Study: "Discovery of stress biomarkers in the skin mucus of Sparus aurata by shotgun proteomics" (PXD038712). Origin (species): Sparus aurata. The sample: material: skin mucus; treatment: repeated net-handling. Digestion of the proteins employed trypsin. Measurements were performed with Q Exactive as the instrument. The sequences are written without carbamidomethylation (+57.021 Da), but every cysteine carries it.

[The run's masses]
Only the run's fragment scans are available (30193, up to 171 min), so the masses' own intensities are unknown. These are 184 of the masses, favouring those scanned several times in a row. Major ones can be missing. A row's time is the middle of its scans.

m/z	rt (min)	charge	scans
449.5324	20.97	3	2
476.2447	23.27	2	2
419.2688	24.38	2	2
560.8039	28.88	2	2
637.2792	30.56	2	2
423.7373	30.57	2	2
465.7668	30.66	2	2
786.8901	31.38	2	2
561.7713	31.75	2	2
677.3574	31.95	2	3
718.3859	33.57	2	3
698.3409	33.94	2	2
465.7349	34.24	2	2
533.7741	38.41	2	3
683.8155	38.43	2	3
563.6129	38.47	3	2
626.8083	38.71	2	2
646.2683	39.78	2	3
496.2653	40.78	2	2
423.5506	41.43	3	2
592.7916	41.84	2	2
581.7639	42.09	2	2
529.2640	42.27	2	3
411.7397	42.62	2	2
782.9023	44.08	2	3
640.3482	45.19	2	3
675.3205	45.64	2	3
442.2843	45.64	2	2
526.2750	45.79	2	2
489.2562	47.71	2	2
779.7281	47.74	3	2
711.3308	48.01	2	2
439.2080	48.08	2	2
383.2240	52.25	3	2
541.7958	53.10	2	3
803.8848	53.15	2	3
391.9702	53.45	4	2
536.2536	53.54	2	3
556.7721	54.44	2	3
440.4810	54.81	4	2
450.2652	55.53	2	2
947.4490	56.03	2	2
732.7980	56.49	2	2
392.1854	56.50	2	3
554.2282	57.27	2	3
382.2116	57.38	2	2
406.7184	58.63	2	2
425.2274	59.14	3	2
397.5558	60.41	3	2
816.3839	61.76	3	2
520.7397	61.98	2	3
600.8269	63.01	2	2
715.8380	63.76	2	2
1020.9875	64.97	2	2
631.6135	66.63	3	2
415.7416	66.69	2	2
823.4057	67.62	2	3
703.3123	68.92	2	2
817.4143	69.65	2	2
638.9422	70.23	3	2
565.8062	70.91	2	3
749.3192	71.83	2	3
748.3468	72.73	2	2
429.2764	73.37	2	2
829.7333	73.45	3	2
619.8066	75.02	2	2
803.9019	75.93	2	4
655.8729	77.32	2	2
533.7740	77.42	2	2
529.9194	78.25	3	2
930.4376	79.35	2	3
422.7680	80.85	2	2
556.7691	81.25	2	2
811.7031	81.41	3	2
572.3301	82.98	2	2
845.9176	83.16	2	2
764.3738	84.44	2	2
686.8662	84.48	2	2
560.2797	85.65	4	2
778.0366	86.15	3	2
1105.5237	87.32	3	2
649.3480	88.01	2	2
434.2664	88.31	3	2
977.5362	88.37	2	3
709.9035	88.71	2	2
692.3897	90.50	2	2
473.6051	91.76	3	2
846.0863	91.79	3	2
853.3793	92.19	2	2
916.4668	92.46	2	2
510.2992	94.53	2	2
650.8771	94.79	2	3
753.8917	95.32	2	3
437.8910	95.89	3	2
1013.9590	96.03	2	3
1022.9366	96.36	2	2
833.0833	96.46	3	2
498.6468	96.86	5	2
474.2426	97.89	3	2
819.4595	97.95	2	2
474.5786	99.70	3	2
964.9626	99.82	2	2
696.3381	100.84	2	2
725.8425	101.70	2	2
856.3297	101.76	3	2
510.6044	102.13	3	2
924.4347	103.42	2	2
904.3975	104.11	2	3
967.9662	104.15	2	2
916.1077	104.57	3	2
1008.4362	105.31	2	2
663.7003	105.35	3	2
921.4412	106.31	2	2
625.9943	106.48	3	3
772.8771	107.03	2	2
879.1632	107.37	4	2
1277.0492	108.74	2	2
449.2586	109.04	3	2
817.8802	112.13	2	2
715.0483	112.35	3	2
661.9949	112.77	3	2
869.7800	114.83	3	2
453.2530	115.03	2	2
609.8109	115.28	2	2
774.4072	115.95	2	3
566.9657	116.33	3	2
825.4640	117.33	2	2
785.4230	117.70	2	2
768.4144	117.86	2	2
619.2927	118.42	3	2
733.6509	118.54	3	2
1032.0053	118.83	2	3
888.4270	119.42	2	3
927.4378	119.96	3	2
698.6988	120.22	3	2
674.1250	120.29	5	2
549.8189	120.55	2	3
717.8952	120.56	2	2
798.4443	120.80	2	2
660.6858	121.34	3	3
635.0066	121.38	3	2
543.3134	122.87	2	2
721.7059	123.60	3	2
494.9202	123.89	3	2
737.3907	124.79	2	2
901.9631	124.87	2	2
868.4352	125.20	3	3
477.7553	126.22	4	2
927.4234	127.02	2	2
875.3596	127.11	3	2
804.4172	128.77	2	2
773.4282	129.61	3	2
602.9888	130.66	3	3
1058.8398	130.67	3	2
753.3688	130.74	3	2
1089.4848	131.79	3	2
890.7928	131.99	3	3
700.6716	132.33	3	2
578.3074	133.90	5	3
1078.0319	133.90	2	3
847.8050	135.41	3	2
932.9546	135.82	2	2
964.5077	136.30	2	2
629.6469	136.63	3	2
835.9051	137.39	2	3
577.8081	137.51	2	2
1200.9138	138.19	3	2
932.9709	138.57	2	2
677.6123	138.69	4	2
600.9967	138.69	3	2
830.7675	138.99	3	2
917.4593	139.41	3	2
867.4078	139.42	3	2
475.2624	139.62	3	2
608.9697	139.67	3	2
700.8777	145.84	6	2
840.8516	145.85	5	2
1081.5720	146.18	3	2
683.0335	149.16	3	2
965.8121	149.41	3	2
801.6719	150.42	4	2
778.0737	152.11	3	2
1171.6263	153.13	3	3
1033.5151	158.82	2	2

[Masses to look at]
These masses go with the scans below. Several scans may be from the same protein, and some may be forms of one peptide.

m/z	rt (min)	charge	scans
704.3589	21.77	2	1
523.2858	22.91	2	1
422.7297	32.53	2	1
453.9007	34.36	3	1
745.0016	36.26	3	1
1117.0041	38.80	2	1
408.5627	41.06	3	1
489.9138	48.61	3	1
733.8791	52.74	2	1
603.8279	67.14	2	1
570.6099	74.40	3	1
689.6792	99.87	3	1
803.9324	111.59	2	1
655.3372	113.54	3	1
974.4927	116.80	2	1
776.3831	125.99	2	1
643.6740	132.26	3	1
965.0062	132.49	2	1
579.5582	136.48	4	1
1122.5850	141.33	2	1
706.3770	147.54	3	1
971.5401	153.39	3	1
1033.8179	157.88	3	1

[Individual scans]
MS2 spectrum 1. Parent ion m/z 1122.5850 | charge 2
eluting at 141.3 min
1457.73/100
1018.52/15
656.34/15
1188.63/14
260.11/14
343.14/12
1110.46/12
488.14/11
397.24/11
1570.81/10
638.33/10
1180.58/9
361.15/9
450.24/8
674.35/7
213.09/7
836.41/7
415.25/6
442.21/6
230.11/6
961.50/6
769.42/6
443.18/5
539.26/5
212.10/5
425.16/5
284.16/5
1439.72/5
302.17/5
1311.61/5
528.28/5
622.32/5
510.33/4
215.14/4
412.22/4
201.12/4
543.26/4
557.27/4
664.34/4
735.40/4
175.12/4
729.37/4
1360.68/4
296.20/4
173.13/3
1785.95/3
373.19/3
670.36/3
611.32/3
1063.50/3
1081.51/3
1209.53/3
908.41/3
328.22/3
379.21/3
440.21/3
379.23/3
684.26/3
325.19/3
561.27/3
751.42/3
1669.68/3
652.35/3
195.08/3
Interpretation: MQTVTLIPGDGIGPEISSAVMK (99%)
From: Isocitrate dehydrogenase [NAD] subunit, mitochondrial (IDH3A, A0A671UN86)
Annotation:
173.13: internal TV-CO
201.12: internal TV
212.10: internal QT-H2O
215.14: internal TL
230.11: internal QT
260.11: b2+
284.16: internal TVT-H2O
302.17: internal TVT
325.19: internal GIGP
328.22: internal TLI
343.14: b3-H2O+
361.15: b3+
415.25: internal TVTL
440.21: internal PGDGI
442.21: b4-H2O+
543.26: b5-H2O+
561.27: b5+
622.32: y6+
656.34: b6-H2O+
674.35: b6+
729.37: y15++
735.40: y7+
769.42: b7-H2O+
961.50: y9+
1018.52: y10+
1188.63: y12+
1360.68: y14+
1439.72: y15-H2O+
1457.73: y15+
1570.81: y16+

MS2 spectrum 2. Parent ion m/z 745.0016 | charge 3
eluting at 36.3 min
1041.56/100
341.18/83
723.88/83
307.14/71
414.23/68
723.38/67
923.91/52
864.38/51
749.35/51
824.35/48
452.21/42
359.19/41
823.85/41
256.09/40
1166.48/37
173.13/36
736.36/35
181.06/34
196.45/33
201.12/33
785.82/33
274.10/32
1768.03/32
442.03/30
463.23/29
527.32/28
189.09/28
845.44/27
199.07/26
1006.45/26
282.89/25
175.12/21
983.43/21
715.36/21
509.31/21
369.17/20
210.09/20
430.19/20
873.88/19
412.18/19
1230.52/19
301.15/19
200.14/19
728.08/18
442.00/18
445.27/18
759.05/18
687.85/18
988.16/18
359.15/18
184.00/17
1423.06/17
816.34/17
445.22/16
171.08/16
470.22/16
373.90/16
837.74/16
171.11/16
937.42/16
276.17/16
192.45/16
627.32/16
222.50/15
Interpretation: ESGITVNQTHCAADGAASGVCK (90%)
From: D-3-phosphoglycerate dehydrogenase (PHGDH, A0A671YUI3)
Annotation:
189.09: a2+
199.07: b2-H2O+
256.09: b3-H2O+
274.10: b3+
307.14: y2+
359.19: internal SGIT
369.17: b4-H2O+
463.23: y4+
470.22: b5-H2O+
749.35: y8+
823.85: y16++
824.35: y16++ iso1
864.38: y9+
923.91: y18++
1006.45: y11+
1166.48: y12+

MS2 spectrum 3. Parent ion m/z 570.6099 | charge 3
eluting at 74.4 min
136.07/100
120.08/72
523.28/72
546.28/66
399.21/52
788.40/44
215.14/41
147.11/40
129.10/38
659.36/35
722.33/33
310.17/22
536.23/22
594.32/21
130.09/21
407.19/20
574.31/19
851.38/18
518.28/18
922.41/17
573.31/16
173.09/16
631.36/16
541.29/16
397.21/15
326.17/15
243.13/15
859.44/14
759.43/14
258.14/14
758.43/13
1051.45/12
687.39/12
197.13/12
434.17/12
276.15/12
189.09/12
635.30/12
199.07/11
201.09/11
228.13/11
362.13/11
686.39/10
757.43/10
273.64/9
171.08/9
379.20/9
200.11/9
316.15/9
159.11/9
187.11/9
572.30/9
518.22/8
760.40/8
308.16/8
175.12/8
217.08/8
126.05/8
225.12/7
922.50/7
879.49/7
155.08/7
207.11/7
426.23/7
Interpretation: RNQFLEAESVEMEK (99%)
From: Myosin tail domain-containing protein (LOC115593208, A0A671VLB5)
Annotation:
120.08: immonium F
129.10: y1-H2O+
130.09: y1-NH3+
147.11: y1+
159.11: internal SV-CO
173.09: internal EA-CO
187.11: internal SV
189.09: internal ES-CO
199.07: internal ES-H2O
200.11: b3++
201.09: internal EA
215.14: internal LE-CO
217.08: internal ES
225.12: internal LE-H2O
243.13: internal LE
258.14: y2-H2O+
273.64: b4++
276.15: y2+
316.15: internal ESV
399.21: b3+
407.19: y3+
518.22: y4-H2O+
518.28: a4+
536.23: y4+
546.28: b4+
631.36: a5+
635.30: y5+
659.36: b5+
722.33: y6+
760.40: a6+
788.40: b6+
851.38: y7+
859.44: b7+
922.41: y8+
1051.45: y9+

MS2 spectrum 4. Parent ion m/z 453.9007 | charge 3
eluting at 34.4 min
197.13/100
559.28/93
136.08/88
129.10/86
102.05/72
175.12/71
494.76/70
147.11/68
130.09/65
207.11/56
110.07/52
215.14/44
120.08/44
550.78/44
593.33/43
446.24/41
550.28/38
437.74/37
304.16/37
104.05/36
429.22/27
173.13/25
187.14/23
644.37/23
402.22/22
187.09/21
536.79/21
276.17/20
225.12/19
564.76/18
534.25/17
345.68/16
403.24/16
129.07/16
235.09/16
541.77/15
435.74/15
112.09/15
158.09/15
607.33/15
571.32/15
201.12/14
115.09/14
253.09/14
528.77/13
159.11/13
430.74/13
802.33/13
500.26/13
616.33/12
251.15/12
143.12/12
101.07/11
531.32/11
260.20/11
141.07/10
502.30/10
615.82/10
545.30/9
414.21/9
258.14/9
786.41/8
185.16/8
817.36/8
Interpretation: ELENALRTEER (99%)
From: Myosin tail domain-containing protein (LOC115593208, A0A671VLB5)
Annotation:
102.05: a1+
112.09: immonium R-NH3
158.09: y1-NH3+
175.12: y1+
215.14: a2+
225.12: b2-H2O+
304.16: y2+
345.68: y5++
402.22: y6++
437.74: y7++
494.76: y8++
528.77: b9++
534.25: y4+
550.28: y9-H2O++
550.78: y9-H2O++ iso1
559.28: y9++
615.82: y10++
786.41: y6-NH3+

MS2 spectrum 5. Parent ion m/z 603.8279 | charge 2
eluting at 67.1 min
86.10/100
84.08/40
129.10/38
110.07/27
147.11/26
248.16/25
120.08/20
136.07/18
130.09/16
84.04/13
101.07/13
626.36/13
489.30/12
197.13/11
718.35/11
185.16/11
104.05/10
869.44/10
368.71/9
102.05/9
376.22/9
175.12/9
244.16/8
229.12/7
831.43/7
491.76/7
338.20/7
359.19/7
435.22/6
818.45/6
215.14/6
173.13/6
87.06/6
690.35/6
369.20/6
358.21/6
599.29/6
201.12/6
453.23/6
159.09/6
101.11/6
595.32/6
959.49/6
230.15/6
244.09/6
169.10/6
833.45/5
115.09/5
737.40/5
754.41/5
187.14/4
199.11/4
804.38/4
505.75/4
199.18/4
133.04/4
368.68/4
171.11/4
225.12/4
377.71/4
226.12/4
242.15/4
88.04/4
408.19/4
Interpretation: (pyro)-QLLDQHLQTK (99%)
From: Myosin tail domain-containing protein (LOC115593208, A0A671VLB5)
Annotation:
84.04: a1+
84.08: immonium K-NH3
86.10: immonium L/I
88.04: immonium D
101.07: immonium Q
101.11: immonium K
110.07: immonium H
129.10: y1-H2O+
130.09: y1-NH3+
147.11: y1+
197.13: a2+
201.12: internal LD-CO
225.12: b2+
229.12: internal LD
230.15: y2-H2O+
242.15: internal LQ
244.09: internal DQ
248.16: y2+
338.20: b3+
358.21: y3-H2O+
359.19: y3-NH3+
368.71: y6-H2O++
369.20: y6-NH3++
376.22: y3+
377.71: y6++
435.22: y7++
453.23: b4+
489.30: y4+
491.76: y8++
595.32: p-NH3++
626.36: y5+
690.35: a6+
718.35: b6+
754.41: y6+
831.43: b7+
869.44: y7+
959.49: b8+

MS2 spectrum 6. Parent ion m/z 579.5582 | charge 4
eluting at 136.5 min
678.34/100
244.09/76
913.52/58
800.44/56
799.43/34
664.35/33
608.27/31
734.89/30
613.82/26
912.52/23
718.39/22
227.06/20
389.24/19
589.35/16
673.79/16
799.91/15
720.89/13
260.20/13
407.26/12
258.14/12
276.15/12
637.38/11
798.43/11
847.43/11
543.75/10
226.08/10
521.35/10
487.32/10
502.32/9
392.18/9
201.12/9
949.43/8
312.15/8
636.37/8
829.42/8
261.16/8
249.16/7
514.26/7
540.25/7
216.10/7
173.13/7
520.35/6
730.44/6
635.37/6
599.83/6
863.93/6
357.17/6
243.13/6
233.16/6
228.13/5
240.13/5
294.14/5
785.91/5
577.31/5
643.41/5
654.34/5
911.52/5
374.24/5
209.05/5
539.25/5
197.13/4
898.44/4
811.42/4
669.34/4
Interpretation: LREDSQLRVEELEESLLEK (99%)
From: Myosin tail domain-containing protein (LOC115593208, A0A671VLB5)
Annotation:
258.14: y2-H2O+
276.15: y2+
389.24: y3+
502.32: y4+
514.26: b4+
589.35: y5+
613.82: b10++
669.34: b11-H2O++
678.34: b11++
718.39: y6+
734.89: b12++
829.42: y7-H2O+
847.43: y7+
863.93: b14++
898.44: b15-H2O++

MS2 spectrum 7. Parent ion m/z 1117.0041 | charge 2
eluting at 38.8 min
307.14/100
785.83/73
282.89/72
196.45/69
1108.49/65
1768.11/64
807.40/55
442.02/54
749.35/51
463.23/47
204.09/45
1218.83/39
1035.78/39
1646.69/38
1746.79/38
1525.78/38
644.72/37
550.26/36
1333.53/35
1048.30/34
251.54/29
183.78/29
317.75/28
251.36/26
The same neutral mass as scan 2, at another charge, but 3 min later. Recurring here: that scan's y2+, y4+ and y8+.
Interpretation: ESGITVNQTHCAADGAASGVCK (60%)
From: D-3-phosphoglycerate dehydrogenase (PHGDH, A0A671YUI3), if the peptide is right
Annotation:
307.14: y2+
463.23: y4+
550.26: y5+
749.35: y8+
1646.69: y16+

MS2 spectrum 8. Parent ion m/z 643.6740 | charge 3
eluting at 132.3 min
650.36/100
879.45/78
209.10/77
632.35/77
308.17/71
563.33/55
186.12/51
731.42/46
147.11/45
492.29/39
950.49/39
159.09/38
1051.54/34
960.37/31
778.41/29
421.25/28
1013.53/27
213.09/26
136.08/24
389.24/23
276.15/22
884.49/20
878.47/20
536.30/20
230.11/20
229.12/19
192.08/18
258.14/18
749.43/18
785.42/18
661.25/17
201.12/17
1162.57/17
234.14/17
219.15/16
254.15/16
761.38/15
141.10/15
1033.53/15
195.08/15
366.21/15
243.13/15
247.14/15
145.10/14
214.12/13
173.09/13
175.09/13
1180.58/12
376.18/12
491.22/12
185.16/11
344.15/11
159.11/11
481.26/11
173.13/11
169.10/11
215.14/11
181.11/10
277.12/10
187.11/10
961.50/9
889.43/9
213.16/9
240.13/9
Interpretation: AHVLAASVETATQNFLEK (98%)
From: Catenin alpha-1 (ctnna1, A0A671TZE5)
Annotation:
145.10: internal TA-CO
147.11: y1+
159.11: internal SV-CO
169.10: internal SV-H2O
173.09: internal TA
181.11: a2+
185.16: internal VL-CO
187.11: internal SV
201.12: internal VE-CO
209.10: b2+
213.16: internal VL
215.14: internal LE-CO
229.12: internal VE
230.11: internal TQ
243.13: internal LE
258.14: y2-H2O+
276.15: y2+
308.17: b3+
344.15: internal TQN
366.21: b8-H2O++
389.24: y3+
421.25: b4+
481.26: b10-H2O++
491.22: internal TQNF
492.29: b5+
536.30: y4+
563.33: b6+
632.35: b7-H2O+
650.36: b7+
731.42: b8-H2O+
749.43: b8+
761.38: y6-NH3+
778.41: y6+
878.47: b9+
879.45: y7+
950.49: y8+
961.50: b10-H2O+
1033.53: y9-H2O+
1051.54: y9+
1162.57: y10-H2O+
1180.58: y10+

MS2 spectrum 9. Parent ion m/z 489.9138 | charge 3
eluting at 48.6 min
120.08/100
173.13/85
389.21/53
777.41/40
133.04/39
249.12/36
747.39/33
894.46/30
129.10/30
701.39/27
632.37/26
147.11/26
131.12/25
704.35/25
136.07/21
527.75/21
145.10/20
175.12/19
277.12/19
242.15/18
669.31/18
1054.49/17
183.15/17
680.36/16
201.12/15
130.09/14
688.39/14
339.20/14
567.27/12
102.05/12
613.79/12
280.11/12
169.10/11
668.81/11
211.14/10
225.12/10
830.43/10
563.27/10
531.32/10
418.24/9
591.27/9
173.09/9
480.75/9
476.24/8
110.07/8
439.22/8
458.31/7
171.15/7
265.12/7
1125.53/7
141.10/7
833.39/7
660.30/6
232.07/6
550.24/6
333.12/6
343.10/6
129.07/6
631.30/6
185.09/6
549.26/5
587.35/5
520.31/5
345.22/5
Interpretation: IQTACFDTIRDK (99%)
From: Isocitrate dehydrogenase [NAD] subunit, mitochondrial (IDH3A, A0A671UN86)
Annotation:
120.08: immonium F
129.10: y1-H2O+
130.09: y1-NH3+
133.04: immonium C(cam)
147.11: y1+
225.12: b2-NH3+
242.15: b2+
333.12: internal TAC
418.24: y3+
439.22: y7-NH3++
527.75: y8++
531.32: y4+
563.27: y9++
613.79: y10++
632.37: y5+
668.81: y11-H2O++
669.31: y11-NH3++
747.39: y6+
894.46: y7+
1054.49: y8+
1125.53: y9+
Another precursor seems to contribute: FENELAVR (2+, m/z 489.26): y1+ 175.12, b2+ 277.12, y3+ 345.22, y4+ 458.31, y5+ 587.35, y6+ 701.39, y7+ 830.43

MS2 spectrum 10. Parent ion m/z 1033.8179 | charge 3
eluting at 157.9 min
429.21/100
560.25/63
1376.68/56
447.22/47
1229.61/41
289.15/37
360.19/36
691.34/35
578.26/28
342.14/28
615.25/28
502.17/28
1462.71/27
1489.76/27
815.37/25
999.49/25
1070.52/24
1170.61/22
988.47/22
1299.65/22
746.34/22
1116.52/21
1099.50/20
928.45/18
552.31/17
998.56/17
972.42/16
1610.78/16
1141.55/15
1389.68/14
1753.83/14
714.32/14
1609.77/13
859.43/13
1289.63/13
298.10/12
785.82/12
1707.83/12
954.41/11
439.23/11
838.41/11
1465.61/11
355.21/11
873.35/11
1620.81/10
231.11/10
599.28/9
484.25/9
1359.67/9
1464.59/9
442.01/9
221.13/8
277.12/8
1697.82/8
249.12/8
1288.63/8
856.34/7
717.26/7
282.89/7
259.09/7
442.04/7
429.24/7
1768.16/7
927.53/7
Interpretation: SLDNDGDGVVSFEEFVTFAAALTVICHGE (99%)
From: Protein S100-G-like (LOC115566665, A0A671W8K6)
Annotation:
342.14: y3+
502.17: y4+
615.25: y5+
714.32: y6+
717.26: b7+
815.37: y7+
873.35: b9+
928.45: y8+
954.41: b10-H2O+
972.42: b10+
999.49: y9+
1070.52: y10+
1141.55: y11+
1288.63: y12+
1389.68: y13+
1464.59: b14+
1465.61: b14+ iso1
Another precursor seems to contribute: ALQGSFYEGDAYIVLYTR (2+, m/z 1033.52): y3+ 439.23, y4+ 552.31, y7+ 927.53, y8+ 998.56, y10+ 1170.61, y11+ 1299.65, y12+ 1462.71, y13+ 1609.77, y15+ 1753.83

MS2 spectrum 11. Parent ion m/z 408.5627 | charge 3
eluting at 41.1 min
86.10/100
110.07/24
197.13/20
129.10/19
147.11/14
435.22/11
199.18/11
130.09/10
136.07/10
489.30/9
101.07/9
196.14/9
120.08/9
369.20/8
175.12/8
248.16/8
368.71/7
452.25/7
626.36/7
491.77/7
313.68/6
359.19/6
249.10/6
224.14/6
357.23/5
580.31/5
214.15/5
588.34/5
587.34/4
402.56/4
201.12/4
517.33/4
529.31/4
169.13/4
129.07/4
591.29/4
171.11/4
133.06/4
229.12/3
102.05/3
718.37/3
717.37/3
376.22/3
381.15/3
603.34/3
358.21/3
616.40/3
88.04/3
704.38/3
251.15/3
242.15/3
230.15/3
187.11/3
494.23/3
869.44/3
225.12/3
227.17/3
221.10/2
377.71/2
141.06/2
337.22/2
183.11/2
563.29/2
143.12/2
Against scan 5, the neutral mass is about 17.03 Da heavier. Shared peaks include scan 5's y2+, y3+, y4+, y5+, y6++, y7+, y7++ and y8++. Shifted by that mass: that scan's b2+ to 242.15.
Interpretation: QLLDQHLQTK (99%)
From: Myosin tail domain-containing protein (LOC115593208, A0A671VLB5)
Annotation:
86.10: immonium L/I
88.04: immonium D
101.07: a1+
110.07: immonium H
129.10: y1-H2O+
130.09: y1-NH3+
147.11: y1+
199.18: internal LL-CO
201.12: internal LD-CO
214.15: a2+
224.14: b2-H2O+
225.12: b2-NH3+
227.17: internal LL
229.12: internal LD
230.15: y2-H2O+
242.15: b2+
248.16: y2+
251.15: internal HL
313.68: y5++
337.22: b3-H2O+
358.21: y3-H2O+
359.19: y3-NH3+
368.71: y6-H2O++
369.20: y6-NH3++
376.22: y3+
377.71: y6++
381.15: internal DQH
402.56: p-H2O+++
435.22: y7++
452.25: b4-H2O+
489.30: y4+
491.77: y8++
494.23: internal LDQH
580.31: b5-H2O+
626.36: y5+
717.37: b6-H2O+
869.44: y7+

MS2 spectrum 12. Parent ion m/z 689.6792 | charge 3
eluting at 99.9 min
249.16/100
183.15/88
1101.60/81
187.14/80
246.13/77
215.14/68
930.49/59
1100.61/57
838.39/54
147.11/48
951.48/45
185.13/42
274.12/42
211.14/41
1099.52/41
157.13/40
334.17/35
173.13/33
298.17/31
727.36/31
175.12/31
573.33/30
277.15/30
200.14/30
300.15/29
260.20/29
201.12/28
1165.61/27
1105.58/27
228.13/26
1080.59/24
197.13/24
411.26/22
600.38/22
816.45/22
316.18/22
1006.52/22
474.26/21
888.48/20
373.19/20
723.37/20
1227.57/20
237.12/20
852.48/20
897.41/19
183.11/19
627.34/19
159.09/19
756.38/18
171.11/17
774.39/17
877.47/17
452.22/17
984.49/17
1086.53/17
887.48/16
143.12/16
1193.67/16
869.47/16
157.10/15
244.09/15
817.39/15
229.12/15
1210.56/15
Interpretation: PITSAEQLQDDLETHELK (99%)
From: BCL2-associated athanogene 6 (BAG6, A0A671W2E7)
Annotation:
147.11: y1+
183.15: a2+
211.14: b2+
260.20: y2+
627.34: y5+
727.36: b7+
756.38: y6+
869.47: y7+
951.48: b9-NH3+
984.49: y8+
1099.52: y9+
1210.56: y10-NH3+
1227.57: y10+

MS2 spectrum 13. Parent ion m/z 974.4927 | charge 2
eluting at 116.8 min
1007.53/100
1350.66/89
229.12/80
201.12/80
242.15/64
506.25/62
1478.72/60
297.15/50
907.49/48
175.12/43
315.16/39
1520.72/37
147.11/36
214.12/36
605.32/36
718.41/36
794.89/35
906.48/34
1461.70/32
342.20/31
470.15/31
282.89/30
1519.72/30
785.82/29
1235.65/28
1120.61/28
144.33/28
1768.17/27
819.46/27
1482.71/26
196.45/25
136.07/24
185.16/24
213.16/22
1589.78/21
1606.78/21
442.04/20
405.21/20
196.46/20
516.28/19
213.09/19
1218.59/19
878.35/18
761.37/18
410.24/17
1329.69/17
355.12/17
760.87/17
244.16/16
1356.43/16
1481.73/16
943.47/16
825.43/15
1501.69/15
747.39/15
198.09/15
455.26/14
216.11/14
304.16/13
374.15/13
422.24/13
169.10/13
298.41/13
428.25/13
Interpretation: DLIQQDDITSTLVTTER (99%)
From: Tyrosine-protein phosphatase non-receptor type 23 (PTPN23, A0A671VJB7)
Annotation:
175.12: y1+
185.16: internal LV-CO
201.12: a2+
213.16: internal LV
229.12: b2+
242.15: internal IQ
304.16: y2+
342.20: b3+
405.21: y3+
506.25: y4+
605.32: y5+
718.41: y6+
794.89: y14-H2O++
819.46: y7+
906.48: y8+
1007.53: y9+
1120.61: y10+
1235.65: y11+
1350.66: y12+
1461.70: y13-NH3+
1478.72: y13+
1606.78: y14+

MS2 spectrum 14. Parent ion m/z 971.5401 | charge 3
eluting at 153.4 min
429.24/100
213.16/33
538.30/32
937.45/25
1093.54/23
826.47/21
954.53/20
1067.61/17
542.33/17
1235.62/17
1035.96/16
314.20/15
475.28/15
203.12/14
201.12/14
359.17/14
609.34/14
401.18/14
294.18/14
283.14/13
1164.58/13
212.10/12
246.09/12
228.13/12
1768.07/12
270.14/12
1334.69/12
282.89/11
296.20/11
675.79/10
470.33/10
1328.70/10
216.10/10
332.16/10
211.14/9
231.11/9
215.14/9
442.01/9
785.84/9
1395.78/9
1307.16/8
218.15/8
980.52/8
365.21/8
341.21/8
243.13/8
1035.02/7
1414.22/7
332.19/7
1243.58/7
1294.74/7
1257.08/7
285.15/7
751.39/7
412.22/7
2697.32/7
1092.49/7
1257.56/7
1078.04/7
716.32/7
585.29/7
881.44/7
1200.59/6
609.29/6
Interpretation: MVTSVSEVTSVGNLLTNLIKGNLLPNAK (90%)
From: NACHT, LRR and PYD domains-containing protein 5-like (LOC115590254, A0A671TP04)
Annotation:
201.12: y2-NH3+
203.12: a2+
218.15: y2+
231.11: b2+
283.14: internal PNA
285.15: internal GNL
332.16: b3+
332.19: y3+
341.21: internal NLL
401.18: b4-H2O+
412.22: y4-NH3+
429.24: y4+
542.33: y5+
716.32: b7-H2O+
826.47: y8+

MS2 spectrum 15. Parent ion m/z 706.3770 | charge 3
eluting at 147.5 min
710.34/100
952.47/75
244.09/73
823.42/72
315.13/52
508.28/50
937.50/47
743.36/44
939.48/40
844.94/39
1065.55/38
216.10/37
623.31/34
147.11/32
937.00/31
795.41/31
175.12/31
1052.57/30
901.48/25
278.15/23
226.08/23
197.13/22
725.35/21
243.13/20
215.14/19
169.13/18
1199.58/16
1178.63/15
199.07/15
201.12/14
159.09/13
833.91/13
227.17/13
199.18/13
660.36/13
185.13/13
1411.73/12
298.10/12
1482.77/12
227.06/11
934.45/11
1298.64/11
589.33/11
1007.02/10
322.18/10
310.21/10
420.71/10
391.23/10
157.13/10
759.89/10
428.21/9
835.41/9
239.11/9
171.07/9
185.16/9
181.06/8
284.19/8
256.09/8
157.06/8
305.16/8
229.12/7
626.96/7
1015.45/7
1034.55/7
Interpretation: ASGSVQGGVPVLLELSDSVFR (99%)
From: D-3-phosphoglycerate dehydrogenase (PHGDH, A0A671YUI3)
Annotation:
169.13: internal VP-CO
175.12: y1+
197.13: internal VP
199.18: internal LL-CO
201.12: internal LS
215.14: internal LE-CO
216.10: b3+
227.17: internal LL
243.13: internal LE
305.16: y2-NH3+
310.21: internal PVL
322.18: y2+
508.28: y4+
623.31: y5+
710.34: y6+
725.35: b9-H2O+
743.36: b9+
823.42: y7+
934.45: y8-H2O+
939.48: b11+
952.47: y8+
1034.55: b12-H2O+
1052.57: b12+
1065.55: y9+
1178.63: y10+

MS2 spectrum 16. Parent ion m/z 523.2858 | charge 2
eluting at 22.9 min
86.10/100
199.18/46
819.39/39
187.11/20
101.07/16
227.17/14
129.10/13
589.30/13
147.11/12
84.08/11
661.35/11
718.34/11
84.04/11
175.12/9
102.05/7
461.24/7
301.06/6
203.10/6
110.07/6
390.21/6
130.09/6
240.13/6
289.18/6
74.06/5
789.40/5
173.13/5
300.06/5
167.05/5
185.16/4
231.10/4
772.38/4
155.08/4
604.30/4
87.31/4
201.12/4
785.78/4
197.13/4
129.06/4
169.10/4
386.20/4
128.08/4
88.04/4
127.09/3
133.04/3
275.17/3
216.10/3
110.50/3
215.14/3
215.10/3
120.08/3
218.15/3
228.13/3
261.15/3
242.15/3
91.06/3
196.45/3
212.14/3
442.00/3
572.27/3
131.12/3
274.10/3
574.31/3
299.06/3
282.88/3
Interpretation: LITEQASQR (99%)
From: a variant or close relative of Isocitrate dehydrogenase [NAD] subunit, mitochondrial (IDH3A, A0A671UN86)
Annotation:
74.06: immonium T
84.04: immonium E-H2O
86.10: immonium L/I
101.07: immonium Q
102.05: immonium E
175.12: y1+
197.13: internal IT-H2O
199.18: a2+
203.10: internal TE-CO
215.14: internal IT
216.10: internal SQ
227.17: b2+
231.10: internal TE
390.21: y3+
461.24: y4+
572.27: y5-NH3+
589.30: y5+
718.34: y6+
819.39: y7+

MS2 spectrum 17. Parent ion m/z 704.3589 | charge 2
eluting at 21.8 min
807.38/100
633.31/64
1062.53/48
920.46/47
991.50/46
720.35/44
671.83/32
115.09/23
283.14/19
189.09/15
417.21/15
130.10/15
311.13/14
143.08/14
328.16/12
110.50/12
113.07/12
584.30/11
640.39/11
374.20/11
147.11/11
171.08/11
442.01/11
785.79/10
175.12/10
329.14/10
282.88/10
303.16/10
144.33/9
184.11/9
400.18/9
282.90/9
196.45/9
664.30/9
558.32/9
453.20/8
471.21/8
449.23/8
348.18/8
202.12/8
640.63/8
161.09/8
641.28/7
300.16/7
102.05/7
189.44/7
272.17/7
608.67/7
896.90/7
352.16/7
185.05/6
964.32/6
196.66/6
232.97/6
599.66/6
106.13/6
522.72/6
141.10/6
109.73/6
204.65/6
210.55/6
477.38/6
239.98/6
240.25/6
Interpretation: TSRAALSSPSTGGSK isolated at M+1 (90%)
From: Connector enhancer of kinase suppressor of Ras 1 (cnksr1, A0A671VAN0)
Annotation:
115.09: internal AA-CO
143.08: internal AA
147.11: y1+
161.09: a2+
171.08: b2-H2O+
189.09: b2+
328.16: b3-NH3+
348.18: y4+
400.18: internal PSTGG
449.23: y5+
633.31: y7+
720.35: y8+
807.38: y9+
920.46: y10+
991.50: y11+
1062.53: y12+

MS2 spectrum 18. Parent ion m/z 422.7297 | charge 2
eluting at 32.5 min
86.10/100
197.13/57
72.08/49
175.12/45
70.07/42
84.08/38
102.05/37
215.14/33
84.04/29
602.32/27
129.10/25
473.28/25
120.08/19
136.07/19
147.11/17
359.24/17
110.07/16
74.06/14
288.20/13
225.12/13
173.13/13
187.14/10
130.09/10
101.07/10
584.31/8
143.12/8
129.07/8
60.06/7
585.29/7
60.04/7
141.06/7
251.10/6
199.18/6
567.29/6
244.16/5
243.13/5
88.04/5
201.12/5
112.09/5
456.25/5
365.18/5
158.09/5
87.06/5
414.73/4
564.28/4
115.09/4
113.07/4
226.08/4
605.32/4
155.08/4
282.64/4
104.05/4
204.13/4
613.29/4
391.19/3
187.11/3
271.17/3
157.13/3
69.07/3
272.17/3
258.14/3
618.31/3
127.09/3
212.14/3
Interpretation: ELENALR (98%)
From: Myosin tail domain-containing protein (LOC115593208, A0A671VLB5)
Annotation:
84.04: immonium E-H2O
86.10: immonium L/I
87.06: immonium N
102.05: a1+
112.09: immonium R-NH3
158.09: y1-NH3+
175.12: y1+
215.14: a2+
225.12: b2-H2O+
243.13: b2+
271.17: y2-NH3+
288.20: y2+
359.24: y3+
456.25: y4-NH3+
473.28: y4+
584.31: y5-H2O+
585.29: y5-NH3+
602.32: y5+

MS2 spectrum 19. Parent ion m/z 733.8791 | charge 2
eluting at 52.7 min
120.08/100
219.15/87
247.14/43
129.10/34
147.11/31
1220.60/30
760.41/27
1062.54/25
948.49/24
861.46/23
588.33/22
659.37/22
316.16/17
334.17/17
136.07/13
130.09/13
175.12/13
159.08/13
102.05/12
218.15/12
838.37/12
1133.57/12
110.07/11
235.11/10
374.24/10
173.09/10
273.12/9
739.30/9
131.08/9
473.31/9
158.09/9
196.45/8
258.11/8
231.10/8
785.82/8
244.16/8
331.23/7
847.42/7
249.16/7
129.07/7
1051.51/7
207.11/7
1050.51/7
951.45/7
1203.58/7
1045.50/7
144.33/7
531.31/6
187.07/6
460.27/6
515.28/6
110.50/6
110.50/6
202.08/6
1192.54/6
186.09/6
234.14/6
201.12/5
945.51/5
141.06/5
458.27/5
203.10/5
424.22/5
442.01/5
Interpretation: VFSANSTTAGAELAK (99%)
From: a variant or close relative of Phosphoribosyl pyrophosphate synthetase associated protein 1 (PRPSAP1, A0A671YLQ3)
Annotation:
102.05: immonium E
120.08: immonium F
129.07: internal AG
129.10: y1-H2O+
130.09: y1-NH3+
131.08: internal SA-CO
141.06: internal SA-H2O
147.11: y1+
158.09: internal AN-CO
159.08: internal SA
173.09: internal TA
186.09: internal AN
201.12: y2-NH3+
202.08: internal NS
203.10: internal TT
207.11: internal FS-CO
218.15: y2+
219.15: a2+
235.11: internal FS
247.14: b2+
273.12: internal SAN
316.16: b3-H2O+
331.23: y3+
334.17: b3+
460.27: y4+
531.31: y5+
588.33: y6+
659.37: y7+
760.41: y8+
861.46: y9+
948.49: y10+
1062.54: y11+
1133.57: y12+
1203.58: y13-NH3+
1220.60: y13+
Another precursor seems to contribute: EAGPYLVSCTSER (2+, m/z 734.84): y1+ 175.12, b3+ 258.11, y6+ 739.30, y7+ 838.37, y8+ 951.45

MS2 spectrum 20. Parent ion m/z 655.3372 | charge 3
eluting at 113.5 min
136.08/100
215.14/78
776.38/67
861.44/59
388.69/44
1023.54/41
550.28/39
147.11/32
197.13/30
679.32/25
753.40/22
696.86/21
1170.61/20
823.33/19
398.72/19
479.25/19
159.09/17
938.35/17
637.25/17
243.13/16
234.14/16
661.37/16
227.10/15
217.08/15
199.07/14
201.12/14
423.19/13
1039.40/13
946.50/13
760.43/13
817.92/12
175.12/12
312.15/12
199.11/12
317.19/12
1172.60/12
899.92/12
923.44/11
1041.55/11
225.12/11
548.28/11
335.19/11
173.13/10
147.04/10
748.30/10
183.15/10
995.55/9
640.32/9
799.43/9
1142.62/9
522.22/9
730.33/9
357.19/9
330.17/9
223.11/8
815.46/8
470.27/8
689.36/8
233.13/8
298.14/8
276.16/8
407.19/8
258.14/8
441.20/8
Interpretation: ELSELLRAEFPEAGSTSK (99%)
From: Protein S100-G-like (LOC115566665, A0A671W8K6)
Annotation:
147.11: y1+
173.13: internal LS-CO
199.07: internal SE-H2O
199.11: internal PE-CO
201.12: internal LS
215.14: a2+
217.08: internal SE
225.12: b2-H2O+
227.10: internal PE
234.14: y2+
243.13: b2+
298.14: internal PEA
312.15: b3-H2O+
330.17: b3+
335.19: y3+
357.19: internal RAE
388.69: y8++
441.20: b4-H2O+
470.27: internal LRAE
479.25: y5+
550.28: y6+
640.32: y12++
679.32: y7+
696.86: y13++
753.40: y14++
776.38: y8+
817.92: y15++
861.44: y16++
923.44: y9+
1023.54: b9-H2O+
1041.55: b9+
1170.61: b10-H2O+

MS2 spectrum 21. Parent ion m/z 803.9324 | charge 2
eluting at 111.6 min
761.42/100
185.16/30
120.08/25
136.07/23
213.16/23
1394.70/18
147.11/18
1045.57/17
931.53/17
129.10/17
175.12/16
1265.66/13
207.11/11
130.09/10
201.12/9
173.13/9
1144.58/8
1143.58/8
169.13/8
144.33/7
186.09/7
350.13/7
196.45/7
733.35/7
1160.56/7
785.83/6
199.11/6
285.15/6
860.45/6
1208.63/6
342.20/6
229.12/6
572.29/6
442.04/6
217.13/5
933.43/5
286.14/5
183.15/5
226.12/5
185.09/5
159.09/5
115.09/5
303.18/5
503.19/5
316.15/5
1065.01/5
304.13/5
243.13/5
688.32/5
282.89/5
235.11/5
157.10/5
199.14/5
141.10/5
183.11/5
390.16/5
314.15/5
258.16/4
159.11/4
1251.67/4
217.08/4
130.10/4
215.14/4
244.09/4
Interpretation: IVEGYNGIPFTIQR (99%)
From: Protein phosphatase 4, regulatory subunit 2a (LOC115585142, A0A671U4F3)
Annotation:
120.08: immonium F
136.07: immonium Y
175.12: y1+
185.16: a2+
201.12: internal VE-CO
213.16: b2+
215.14: internal TI
229.12: internal VE
285.15: internal NGI
286.14: internal VEG
303.18: y2+
342.20: b3+
350.13: internal EGY
733.35: b7+
761.42: y6+
931.53: y8+
1045.57: y9+
1208.63: y10+
1265.66: y11+
1394.70: y12+

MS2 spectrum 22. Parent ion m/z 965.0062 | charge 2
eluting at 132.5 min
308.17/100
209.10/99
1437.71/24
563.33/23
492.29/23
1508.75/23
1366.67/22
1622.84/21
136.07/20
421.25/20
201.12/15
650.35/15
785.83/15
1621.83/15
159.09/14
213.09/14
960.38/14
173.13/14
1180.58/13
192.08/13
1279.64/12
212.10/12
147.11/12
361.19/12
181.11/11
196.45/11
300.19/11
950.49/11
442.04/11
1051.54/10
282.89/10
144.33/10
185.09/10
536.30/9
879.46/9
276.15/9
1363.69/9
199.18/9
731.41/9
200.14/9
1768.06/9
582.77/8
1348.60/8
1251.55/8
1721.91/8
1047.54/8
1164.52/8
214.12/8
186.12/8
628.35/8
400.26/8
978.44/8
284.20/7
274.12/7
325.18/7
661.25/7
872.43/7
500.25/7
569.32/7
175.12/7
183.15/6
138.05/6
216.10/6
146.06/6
Same neutral mass as scan 8, at another charge and at about the same time. Shared peaks include that scan's b6+, y1+, y2+, y4+, y7+, y8+, y9+ and y10+.
Interpretation: AHVLAASVETATQNFLEK (99%)
From: Catenin alpha-1 (ctnna1, A0A671TZE5)
Annotation:
147.11: y1+
181.11: a2+
209.10: b2+
276.15: y2+
284.20: internal VLA
308.17: b3+
421.25: b4+
492.29: b5+
536.30: y4+
563.33: b6+
731.41: b8-H2O+
879.46: y7+
950.49: y8+
1051.54: y9+
1180.58: y10+
1279.64: b13+
1366.67: y12+
1437.71: y13+
1508.75: y14+
1621.83: y15+
1622.84: y15+ iso1

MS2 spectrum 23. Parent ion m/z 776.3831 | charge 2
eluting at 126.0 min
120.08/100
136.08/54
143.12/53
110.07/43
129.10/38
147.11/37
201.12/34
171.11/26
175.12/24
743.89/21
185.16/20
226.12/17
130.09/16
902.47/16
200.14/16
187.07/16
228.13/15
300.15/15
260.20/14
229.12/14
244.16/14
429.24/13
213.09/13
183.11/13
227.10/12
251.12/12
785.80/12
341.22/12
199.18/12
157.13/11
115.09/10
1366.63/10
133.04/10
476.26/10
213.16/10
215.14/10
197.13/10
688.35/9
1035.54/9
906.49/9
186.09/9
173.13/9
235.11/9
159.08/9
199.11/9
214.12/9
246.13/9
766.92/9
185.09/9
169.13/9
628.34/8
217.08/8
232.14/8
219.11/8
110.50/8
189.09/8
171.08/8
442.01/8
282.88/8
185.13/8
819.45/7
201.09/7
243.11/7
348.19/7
Interpretation: IADSEESVMLMLGR isolated at M+1 (90%)
From: RAB11 binding and LisH domain, coiled-coil and HEAT repeat containing (RELCH, A0A671VVC9)
Annotation:
157.13: a2+
175.12: y1+
185.13: b2+
232.14: y2+
300.15: b3+
476.26: y4+
819.45: y7+
906.49: y8+
1035.54: y9+
1366.63: y12+

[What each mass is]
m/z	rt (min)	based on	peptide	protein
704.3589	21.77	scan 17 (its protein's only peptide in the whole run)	TSRAALSSPSTGGSK isolated at M+1	cnksr1 (rests on one peptide)
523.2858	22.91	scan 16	LITEQASQR	a variant or close relative of IDH3A
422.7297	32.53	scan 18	ELENALR	Myosin tail domain-containing protein (A0A671VLB5)
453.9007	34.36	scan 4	ELENALRTEER	Myosin tail domain-containing protein (A0A671VLB5)
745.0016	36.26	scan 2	ESGITVNQTHCAADGAASGVCK	PHGDH
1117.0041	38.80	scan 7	ESGITVNQTHCAADGAASGVCK (uncertain)	PHGDH, if the peptide is right
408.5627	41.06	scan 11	QLLDQHLQTK	Myosin tail domain-containing protein (A0A671VLB5)
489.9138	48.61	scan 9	IQTACFDTIRDK	IDH3A
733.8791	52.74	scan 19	VFSANSTTAGAELAK	a variant or close relative of PRPSAP1
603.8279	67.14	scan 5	(pyro)-QLLDQHLQTK	Myosin tail domain-containing protein (A0A671VLB5)
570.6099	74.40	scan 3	RNQFLEAESVEMEK	Myosin tail domain-containing protein (A0A671VLB5)
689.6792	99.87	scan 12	PITSAEQLQDDLETHELK	BAG6
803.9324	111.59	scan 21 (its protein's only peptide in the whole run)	IVEGYNGIPFTIQR	Protein phosphatase 4, regulatory subunit 2a (A0A671U4F3) (rests on one peptide)
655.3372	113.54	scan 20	ELSELLRAEFPEAGSTSK	Protein S100-G-like (A0A671W8K6)
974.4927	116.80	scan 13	DLIQQDDITSTLVTTER	PTPN23
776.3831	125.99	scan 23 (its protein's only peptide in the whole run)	IADSEESVMLMLGR isolated at M+1	RELCH (rests on one peptide)
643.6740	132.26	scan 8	AHVLAASVETATQNFLEK	ctnna1
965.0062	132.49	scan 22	AHVLAASVETATQNFLEK	ctnna1
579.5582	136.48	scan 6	LREDSQLRVEELEESLLEK	Myosin tail domain-containing protein (A0A671VLB5)
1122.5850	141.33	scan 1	MQTVTLIPGDGIGPEISSAVMK	IDH3A
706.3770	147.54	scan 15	ASGSVQGGVPVLLELSDSVFR	PHGDH
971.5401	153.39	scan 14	MVTSVSEVTSVGNLLTNLIKGNLLPNAK	NACHT, LRR and PYD domains-containing protein 5-like (A0A671TP04)
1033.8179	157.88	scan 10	SLDNDGDGVVSFEEFVTFAAALTVICHGE	Protein S100-G-like (A0A671W8K6)

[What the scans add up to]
- Scans 1, 9 and 16: 3 peptides of Isocitrate dehydrogenase [NAD] subunit, mitochondrial (IDH3A, A0A671UN86) or of its close relatives.
- Scans 2 and 15: 2 peptides of D-3-phosphoglycerate dehydrogenase (PHGDH, A0A671YUI3). These scans cover residues 399-420 and 432-452 of its 528 residues. Scan 7 may belong here too.
- Scans 3, 4, 5, 6, 11 and 18: 5 peptides of Myosin tail domain-containing protein (LOC115593208, A0A671VLB5). These scans cover residues 599-612, 774-792, 955-965 and 1047-1056 of its 1095 residues.
- Scans 10 and 20: 2 peptides of Protein S100-G-like (LOC115566665, A0A671W8K6). These scans cover residues 55-72 and 81-109 of its 109 residues.